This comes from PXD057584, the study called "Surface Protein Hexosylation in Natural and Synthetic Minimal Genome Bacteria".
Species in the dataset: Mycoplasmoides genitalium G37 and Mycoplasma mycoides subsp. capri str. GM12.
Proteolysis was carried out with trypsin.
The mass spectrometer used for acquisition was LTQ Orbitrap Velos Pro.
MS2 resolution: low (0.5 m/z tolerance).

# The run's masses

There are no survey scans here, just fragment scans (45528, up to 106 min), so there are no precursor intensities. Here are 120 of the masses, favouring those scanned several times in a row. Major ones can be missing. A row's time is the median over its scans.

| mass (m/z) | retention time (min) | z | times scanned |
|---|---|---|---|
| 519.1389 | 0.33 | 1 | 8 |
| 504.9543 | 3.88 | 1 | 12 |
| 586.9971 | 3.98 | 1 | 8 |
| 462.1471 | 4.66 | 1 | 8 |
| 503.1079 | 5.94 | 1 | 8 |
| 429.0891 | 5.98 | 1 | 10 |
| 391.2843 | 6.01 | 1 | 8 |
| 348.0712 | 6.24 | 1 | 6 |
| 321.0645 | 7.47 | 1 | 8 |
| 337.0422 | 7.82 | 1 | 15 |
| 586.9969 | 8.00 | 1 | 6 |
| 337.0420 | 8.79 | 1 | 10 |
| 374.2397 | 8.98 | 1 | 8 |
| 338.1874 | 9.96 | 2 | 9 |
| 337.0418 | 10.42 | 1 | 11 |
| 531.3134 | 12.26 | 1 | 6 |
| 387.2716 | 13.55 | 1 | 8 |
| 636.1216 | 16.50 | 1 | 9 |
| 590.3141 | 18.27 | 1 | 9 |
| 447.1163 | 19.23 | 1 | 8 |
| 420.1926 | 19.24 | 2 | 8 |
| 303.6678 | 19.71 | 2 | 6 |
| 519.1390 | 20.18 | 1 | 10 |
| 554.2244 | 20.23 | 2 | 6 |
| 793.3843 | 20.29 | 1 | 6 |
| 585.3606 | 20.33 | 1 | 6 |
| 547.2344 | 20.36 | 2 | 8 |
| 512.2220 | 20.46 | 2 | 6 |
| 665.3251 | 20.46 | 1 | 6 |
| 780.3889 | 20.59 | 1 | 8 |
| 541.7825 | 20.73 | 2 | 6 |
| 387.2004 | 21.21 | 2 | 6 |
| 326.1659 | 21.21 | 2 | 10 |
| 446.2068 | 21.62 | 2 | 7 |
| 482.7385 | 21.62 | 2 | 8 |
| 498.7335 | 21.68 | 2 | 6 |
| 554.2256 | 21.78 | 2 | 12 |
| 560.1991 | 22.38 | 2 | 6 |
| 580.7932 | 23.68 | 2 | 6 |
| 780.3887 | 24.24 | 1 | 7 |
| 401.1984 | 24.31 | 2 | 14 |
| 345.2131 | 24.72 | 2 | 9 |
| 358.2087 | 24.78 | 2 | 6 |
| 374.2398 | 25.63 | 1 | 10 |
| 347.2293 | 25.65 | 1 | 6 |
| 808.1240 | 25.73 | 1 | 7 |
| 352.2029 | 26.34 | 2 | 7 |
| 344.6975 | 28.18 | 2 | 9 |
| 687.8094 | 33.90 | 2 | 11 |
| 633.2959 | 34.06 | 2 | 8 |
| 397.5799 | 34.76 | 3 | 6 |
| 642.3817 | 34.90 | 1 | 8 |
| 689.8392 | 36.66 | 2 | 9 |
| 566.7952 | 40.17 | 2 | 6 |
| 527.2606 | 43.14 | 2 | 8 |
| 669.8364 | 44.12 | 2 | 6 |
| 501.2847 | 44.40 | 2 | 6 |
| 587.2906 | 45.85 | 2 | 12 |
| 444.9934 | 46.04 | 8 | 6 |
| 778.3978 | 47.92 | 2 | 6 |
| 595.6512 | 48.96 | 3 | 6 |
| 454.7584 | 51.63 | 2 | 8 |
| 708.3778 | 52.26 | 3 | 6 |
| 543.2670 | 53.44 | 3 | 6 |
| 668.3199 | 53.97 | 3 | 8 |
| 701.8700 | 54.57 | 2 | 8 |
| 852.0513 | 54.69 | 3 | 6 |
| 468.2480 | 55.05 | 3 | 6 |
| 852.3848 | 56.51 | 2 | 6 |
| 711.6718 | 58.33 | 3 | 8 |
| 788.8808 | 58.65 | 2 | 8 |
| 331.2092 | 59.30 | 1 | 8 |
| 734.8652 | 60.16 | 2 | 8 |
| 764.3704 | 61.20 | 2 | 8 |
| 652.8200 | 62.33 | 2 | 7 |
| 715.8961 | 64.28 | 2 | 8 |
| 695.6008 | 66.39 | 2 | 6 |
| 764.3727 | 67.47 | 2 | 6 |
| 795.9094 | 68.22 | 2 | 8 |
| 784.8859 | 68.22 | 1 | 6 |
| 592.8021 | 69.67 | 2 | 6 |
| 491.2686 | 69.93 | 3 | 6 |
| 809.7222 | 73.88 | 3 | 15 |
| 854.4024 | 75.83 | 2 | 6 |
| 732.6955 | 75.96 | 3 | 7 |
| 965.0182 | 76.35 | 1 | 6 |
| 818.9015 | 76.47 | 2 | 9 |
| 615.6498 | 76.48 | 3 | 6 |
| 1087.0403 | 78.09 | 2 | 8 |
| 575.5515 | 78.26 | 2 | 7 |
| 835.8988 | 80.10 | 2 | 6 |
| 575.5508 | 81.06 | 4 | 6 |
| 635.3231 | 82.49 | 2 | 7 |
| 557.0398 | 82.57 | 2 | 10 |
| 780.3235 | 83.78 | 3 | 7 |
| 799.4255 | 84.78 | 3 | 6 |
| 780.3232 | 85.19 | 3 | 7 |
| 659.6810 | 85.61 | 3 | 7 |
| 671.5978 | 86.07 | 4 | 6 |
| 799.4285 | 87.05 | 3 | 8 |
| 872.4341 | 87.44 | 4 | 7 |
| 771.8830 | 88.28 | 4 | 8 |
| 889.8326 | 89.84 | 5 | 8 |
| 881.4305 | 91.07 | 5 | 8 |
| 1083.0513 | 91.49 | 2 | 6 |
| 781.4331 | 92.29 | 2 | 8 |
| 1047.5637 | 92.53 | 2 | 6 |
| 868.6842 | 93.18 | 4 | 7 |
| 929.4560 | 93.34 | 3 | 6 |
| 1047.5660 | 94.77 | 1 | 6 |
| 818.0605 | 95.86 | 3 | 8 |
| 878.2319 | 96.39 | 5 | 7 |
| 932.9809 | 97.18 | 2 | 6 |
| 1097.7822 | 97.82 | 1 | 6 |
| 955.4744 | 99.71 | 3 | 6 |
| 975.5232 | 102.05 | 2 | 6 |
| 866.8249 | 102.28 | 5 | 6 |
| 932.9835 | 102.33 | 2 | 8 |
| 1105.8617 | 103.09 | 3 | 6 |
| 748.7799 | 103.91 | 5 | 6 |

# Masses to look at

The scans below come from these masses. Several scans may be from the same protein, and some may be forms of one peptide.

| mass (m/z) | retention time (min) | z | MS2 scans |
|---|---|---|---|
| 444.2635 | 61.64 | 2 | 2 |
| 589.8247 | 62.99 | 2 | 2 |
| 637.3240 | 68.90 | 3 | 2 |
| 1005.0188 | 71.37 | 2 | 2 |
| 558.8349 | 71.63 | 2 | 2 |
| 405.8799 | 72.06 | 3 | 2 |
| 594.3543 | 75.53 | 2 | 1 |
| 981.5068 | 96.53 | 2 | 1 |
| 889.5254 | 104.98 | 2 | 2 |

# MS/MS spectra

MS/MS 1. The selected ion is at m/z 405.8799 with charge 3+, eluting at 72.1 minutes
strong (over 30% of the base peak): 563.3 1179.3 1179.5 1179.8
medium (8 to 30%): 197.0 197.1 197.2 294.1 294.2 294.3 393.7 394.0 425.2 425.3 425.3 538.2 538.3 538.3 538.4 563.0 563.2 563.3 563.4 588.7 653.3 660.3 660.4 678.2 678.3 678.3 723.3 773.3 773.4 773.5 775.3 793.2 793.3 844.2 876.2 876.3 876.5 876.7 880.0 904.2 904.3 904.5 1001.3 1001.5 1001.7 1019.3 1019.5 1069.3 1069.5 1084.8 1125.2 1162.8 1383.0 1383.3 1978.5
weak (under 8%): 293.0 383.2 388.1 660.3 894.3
Peaks accounted for: y3 +YDK (425.3) | y4 +I (538.3) | y5 +D (653.3) | y7(3+) +VK (294.2) | b5 (563.3) | b6 +D (678.3) | b9 +IYD (1069.5) | y6-17(2+) (383.2) | b6-18 (660.3) | b7-18 (773.3) | b7-17(2+) (388.1)
Top hit: SFTVKDIYDK [0.75]; anything else [0.25]

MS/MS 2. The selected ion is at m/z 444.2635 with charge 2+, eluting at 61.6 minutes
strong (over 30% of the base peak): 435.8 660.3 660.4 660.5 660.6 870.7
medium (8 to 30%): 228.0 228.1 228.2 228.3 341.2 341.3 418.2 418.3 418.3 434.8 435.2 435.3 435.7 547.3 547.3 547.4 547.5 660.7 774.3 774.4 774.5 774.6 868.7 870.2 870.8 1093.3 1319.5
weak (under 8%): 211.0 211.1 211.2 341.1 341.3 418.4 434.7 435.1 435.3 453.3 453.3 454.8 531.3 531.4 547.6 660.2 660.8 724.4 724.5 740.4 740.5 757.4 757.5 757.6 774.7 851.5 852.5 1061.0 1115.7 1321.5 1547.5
Peaks accounted for: y4 (418.3) | y5 +E (547.3) | y6 +L (660.5) | y7 +N (774.5) | b2 +IN (228.1) | b3 +L (341.3) | y7-17 (757.5) | b2-17 (211.1) | b4-17 (453.3) | b7-17 (724.4) | p-18(2+) (435.8)
Top hit: INLESLAK [0.98]

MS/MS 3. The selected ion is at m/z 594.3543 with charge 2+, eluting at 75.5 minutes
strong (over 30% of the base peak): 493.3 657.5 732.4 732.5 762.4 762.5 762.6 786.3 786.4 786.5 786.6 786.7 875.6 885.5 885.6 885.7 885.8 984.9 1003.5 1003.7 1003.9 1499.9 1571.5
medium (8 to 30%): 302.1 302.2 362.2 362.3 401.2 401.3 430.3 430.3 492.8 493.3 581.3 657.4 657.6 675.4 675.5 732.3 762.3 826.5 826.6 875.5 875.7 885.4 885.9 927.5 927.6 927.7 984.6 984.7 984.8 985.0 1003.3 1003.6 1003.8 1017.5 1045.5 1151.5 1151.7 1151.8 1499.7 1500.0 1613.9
Peaks accounted for: y3 +TNK (362.3) | y6 +SIL (675.4) | y7 +S (762.5) | y8 +I (875.6) | y9 +Q (1003.7) | b8 (826.6) | b9 +T (927.6) | y6-18 (657.4)
Top hit: AIQISSILTNK [0.90]

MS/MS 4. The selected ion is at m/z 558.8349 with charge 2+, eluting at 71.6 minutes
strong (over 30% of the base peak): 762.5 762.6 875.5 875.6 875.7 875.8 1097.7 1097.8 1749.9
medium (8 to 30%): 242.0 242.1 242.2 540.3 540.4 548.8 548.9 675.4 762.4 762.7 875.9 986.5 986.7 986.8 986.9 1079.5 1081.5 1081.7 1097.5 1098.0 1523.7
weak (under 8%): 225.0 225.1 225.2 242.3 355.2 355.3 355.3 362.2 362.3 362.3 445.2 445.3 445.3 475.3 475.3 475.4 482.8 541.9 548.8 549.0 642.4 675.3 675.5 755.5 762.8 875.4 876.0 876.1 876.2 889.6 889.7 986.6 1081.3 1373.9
Relative to scan 3, this peptide measures about 71.04 Da lighter. Recurring here: that scan's y3, y6, y7 and y8. Shifted by that mass: scan 3's b8 to 755.5 (b7 here).
Peaks accounted for: y3 +TNK (362.3) | y4 +L (475.3) | y6 +SI (675.4) | y7 +S (762.5) | y8 +I (875.6) | b2 +IQ (242.1) | b3 +I (355.3) | b6 +SSI (642.4) | b7 +L (755.5) | y9-17 (986.7) | b2-17 (225.1)
Top hit: IQISSILTNK [0.75]; anything else [0.25]

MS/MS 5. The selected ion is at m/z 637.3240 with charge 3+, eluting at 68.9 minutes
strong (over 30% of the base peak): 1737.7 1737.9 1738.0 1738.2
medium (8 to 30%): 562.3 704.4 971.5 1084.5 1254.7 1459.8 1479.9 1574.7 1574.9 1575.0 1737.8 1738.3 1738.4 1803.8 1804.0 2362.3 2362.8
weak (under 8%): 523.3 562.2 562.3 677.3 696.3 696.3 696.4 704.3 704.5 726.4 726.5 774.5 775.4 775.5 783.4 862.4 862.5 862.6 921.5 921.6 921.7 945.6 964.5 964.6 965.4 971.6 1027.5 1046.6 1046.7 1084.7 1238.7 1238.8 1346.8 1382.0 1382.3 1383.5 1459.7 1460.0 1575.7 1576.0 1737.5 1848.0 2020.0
Peaks accounted for: y6 (704.4) | y7 +A (775.4) | y8 +S (862.5) | y12 (1346.8) | y13 +L (1459.8) | y14 +D (1574.9) | y15 +Y (1738.0) | b14(2+) (774.5)
Top hit: ATYDLKPQMSAVEITDK [0.50]; anything else [0.50]

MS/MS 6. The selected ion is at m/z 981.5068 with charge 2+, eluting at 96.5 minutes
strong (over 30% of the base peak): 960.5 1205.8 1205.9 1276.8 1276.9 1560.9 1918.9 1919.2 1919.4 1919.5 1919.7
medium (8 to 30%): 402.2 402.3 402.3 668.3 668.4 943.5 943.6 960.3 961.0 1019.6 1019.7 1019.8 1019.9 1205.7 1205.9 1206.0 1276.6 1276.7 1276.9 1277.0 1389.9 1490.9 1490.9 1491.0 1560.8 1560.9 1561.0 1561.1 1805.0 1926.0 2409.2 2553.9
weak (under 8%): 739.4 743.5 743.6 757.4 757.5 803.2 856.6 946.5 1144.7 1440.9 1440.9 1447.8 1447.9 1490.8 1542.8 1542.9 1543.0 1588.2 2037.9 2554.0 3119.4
Peaks accounted for: y4 (402.3) | y7 +DLI (743.6) | y8 +I (856.6) | y9 +Y (1019.8) | y11 +N(+0.98)A (1205.8) | y12 +A (1276.8) | y13 +L (1389.9) | y14 +T (1490.9) | b7 (757.5) | b9 +N(+0.98)A (943.5) | b13 (1447.8) | b14 +I (1560.9) | b6-18 (668.3) | b7-18 (739.4) | b14-18 (1542.8)
Top hit: NDEITLAN(+0.98)AYIDLIPSAK [0.85]; anything else [0.15]

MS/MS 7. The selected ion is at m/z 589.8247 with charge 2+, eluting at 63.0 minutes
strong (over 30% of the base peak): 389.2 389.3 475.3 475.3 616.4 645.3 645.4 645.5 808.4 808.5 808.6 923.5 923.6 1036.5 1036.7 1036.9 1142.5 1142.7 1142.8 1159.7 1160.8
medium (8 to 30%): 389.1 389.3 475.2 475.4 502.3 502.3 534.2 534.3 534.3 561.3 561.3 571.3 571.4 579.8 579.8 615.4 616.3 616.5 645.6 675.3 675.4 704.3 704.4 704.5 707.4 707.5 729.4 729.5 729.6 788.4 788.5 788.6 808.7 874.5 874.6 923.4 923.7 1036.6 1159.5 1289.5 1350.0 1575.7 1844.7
Peaks accounted for: y4 (475.3) | y6 +GI (645.4) | y7 +Y (808.5) | y8 +D (923.5) | y9 +I (1036.7) | b5 (534.3) | b7 +GI (704.4) | y5-17 (571.3)
Top hit: AAIDYGITNIK [0.90]

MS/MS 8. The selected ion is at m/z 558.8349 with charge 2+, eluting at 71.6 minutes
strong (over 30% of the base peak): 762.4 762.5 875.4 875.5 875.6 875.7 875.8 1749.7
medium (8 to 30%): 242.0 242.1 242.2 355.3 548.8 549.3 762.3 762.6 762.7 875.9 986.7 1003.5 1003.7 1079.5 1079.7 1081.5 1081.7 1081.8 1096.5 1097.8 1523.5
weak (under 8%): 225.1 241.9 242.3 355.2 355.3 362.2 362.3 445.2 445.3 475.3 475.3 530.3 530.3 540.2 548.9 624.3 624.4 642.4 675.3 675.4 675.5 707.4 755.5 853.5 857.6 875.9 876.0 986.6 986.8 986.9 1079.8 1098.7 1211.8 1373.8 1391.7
Relative to scan 3, this peptide measures about 71.04 Da lighter. Recurring here: scan 3's y3, y6, y7, y8 and y9. Moved by the same mass: scan 3's b8 to 755.5 (b7 here).
Peaks accounted for: y3 +TNK (362.3) | y4 +L (475.3) | y6 +SI (675.4) | y7 +S (762.4) | y8 +I (875.6) | y9 +Q (1003.7) | b2 +IQ (242.1) | b3 +I (355.3) | b6 +SSI (642.4) | b7 +L (755.5) | y8-18 (857.6) | y9-17 (986.7) | b2-17 (225.1) | b6-18 (624.4)
Top hit: IQISSILTNK [0.99]

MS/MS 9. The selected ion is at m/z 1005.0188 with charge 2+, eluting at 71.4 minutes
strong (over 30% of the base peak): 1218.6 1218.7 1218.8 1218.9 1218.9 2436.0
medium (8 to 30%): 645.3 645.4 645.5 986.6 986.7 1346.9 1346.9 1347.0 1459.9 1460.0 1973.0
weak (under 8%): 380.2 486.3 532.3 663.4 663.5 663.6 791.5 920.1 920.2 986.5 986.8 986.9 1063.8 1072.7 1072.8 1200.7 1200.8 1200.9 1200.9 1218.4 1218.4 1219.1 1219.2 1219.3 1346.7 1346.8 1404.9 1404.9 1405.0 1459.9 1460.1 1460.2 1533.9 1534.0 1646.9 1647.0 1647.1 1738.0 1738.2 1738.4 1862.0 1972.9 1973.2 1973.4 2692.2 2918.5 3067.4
Peaks accounted for: y11 (1218.8) | y12 +K (1346.9) | y13 +L (1460.0) | y15 +YD (1738.2) | y16(2+) +T (920.2) | b6 (663.5) | b7 +K (791.5) | b13 (1404.9) | b14 +E (1533.9) | b15 +I (1646.9) | y11-18 (1200.8) | b5-18 (532.3) | b6-18 (645.4)
Top hit: VATYDLKPQMSAVEITDK [0.90]

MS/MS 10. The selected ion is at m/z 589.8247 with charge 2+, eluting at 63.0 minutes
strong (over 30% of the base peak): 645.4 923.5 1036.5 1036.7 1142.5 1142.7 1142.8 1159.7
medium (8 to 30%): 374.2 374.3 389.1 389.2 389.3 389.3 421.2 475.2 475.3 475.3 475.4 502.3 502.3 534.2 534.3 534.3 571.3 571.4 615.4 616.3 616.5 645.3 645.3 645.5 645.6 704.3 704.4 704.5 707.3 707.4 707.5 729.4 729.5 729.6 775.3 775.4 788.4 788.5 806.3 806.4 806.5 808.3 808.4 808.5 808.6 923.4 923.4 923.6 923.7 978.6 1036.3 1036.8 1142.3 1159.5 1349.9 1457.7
Same precursor as scan 7 and at about the same time. The peaks in common include that scan's b5, b7, y4, y6, y7, y8 and y9.
Peaks accounted for: y3 +NIK (374.2) | y4 +T (475.3) | y6 +GI (645.4) | y7 +Y (808.5) | y8 +D (923.5) | y9 +I (1036.5) | b5 (534.3) | b7 +GI (704.3) | y5-17 (571.3)
Top hit: AAIDYGITNIK [0.90]

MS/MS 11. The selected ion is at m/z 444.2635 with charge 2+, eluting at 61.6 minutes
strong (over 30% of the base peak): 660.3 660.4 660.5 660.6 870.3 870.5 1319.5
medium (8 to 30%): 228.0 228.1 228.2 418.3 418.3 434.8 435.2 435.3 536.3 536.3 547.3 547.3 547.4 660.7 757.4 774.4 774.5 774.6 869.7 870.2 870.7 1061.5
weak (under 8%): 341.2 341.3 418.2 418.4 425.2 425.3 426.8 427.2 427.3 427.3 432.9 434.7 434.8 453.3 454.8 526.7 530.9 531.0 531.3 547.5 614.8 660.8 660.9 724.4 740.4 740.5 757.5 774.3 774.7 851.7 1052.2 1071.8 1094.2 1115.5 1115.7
The same precursor as scan 2 and at about the same time. The peaks in common include that scan's b2, b3, y4, y5, y6 and y7.
Peaks accounted for: y4 (418.3) | y5 +E (547.3) | y6 +L (660.4) | y7 +N (774.5) | b2 +IN (228.1) | b3 +L (341.2) | y7-17 (757.4) | b4-17 (453.3) | b7-17 (724.4) | p-18(2+) (435.3)
Top hit: INLESLAK [0.95]

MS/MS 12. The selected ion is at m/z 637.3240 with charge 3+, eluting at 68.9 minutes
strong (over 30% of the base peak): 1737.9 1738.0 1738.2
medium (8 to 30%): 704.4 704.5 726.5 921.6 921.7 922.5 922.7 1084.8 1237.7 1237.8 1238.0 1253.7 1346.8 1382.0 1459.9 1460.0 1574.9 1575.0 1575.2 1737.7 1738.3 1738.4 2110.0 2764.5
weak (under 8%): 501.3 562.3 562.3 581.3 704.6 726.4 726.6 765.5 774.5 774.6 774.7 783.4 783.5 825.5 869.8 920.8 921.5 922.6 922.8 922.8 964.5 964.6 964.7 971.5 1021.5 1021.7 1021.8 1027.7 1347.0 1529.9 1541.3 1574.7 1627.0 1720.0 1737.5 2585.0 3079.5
Peaks accounted for: nothing assigned
Top hit: no reliable match

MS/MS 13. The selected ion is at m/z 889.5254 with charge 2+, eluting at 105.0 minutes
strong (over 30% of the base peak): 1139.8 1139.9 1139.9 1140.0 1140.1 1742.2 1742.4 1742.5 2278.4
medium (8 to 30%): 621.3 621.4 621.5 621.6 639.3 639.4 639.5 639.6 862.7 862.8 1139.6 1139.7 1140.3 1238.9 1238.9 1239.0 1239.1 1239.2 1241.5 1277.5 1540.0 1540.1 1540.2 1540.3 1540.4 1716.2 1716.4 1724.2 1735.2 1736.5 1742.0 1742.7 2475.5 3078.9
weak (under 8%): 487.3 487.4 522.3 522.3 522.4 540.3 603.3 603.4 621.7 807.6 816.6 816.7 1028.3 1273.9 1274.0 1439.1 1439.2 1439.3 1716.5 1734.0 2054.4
Peaks accounted for: y4 (487.3) | y7 +ITD (816.6) | y10 +PII (1139.9) | y11 +V (1239.0) | y13 +SL (1439.3) | y14 +T (1540.3) | b5 (540.3) | b6 +V (639.4) | b5-18 (522.4) | b6-18 (621.4) | b12-18 (1273.9)
Top hit: HTTSLVPIIITDLNIK [0.90]

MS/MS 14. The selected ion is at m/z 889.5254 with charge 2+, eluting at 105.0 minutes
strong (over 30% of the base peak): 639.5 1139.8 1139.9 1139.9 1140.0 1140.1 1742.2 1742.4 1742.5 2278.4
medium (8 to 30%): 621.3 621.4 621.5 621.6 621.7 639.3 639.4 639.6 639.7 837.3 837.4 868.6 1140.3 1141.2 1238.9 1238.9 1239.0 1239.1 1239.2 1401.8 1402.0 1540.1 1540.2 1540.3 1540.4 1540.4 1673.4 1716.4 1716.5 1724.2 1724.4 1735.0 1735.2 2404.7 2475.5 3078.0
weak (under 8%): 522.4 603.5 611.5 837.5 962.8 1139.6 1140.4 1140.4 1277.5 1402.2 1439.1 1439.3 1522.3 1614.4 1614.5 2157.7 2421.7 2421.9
Same precursor as scan 13 and at about the same time. Shared peaks include scan 13's b6, y10, y11, y13 and y14.
Peaks accounted for: y10 (1139.9) | y11 +V (1239.0) | y13 +SL (1439.3) | y14 +T (1540.4) | b6 (639.5) | b9 +PII (962.8) | y14-18 (1522.3) | b5-18 (522.4) | b6-18 (621.5) | b15-18 (1614.4) | a6 (611.5)
Top hit: HTTSLVPIIITDLNIK [0.90]

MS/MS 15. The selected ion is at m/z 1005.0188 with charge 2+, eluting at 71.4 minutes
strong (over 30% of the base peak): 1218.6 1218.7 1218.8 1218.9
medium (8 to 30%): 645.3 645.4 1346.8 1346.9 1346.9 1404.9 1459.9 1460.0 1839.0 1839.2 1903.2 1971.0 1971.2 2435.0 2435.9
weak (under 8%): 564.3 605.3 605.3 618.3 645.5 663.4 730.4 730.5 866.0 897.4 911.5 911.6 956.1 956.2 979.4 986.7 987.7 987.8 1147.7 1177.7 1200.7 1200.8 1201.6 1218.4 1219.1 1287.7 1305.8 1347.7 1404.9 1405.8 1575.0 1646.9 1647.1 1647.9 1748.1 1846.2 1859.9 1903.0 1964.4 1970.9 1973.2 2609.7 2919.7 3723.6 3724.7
Same precursor as scan 9 and at about the same time. Shared peaks include that scan's b6, b13, b15, y11, y12 and y13.
Peaks accounted for: y5 (605.3) | y11 (1218.8) | y12 +K (1346.9) | y13 +L (1460.0) | y13(2+) (730.4) | y14 +D (1575.0) | y16 +TY (1839.0) | b6 (663.4) | b10 (1147.7) | b12 +SA (1305.8) | b13 +V (1404.9) | b15 +EI (1646.9) | b16 +T (1748.1) | y11-18 (1200.7) | b6-18 (645.3) | b12-18 (1287.7) | b17-17 (1846.2)
Top hit: VATYDLKPQMSAVEITDK [0.99]

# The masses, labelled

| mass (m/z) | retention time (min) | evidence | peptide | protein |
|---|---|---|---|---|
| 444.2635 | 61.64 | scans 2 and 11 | INLESLAK | gpmI |
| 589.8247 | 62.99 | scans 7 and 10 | AAIDYGITNIK | gpmI |
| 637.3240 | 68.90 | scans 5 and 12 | ATYDLKPQMSAVEITDK (uncertain) | gpmI, if the peptide is right |
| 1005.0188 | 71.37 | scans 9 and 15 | VATYDLKPQMSAVEITDK | gpmI |
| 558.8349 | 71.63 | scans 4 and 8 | IQISSILTNK | gpmI |
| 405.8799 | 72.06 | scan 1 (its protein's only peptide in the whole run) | SFTVKDIYDK (uncertain) | hprK, if the peptide is right (rests on one peptide) |
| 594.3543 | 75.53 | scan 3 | AIQISSILTNK | gpmI |
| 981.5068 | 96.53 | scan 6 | NDEITLAN(+0.98)AYIDLIPSAK | gpmI |
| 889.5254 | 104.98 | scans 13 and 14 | HTTSLVPIIITDLNIK | gpmI |

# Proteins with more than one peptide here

- Scans 2, 3, 6, 7, 8, 9, 10, 11, 13, 14 and 15: 7 peptides of 2,3-bisphosphoglycerate-independent phosphoglycerate mutase (gpmI, Q6MSF0, Mycoplasma mycoides). These scans cover residues 75-82, 136-146, 265-275, 364-399 and 480-495 of its 531 residues. Scans 4 and 5 may belong here too.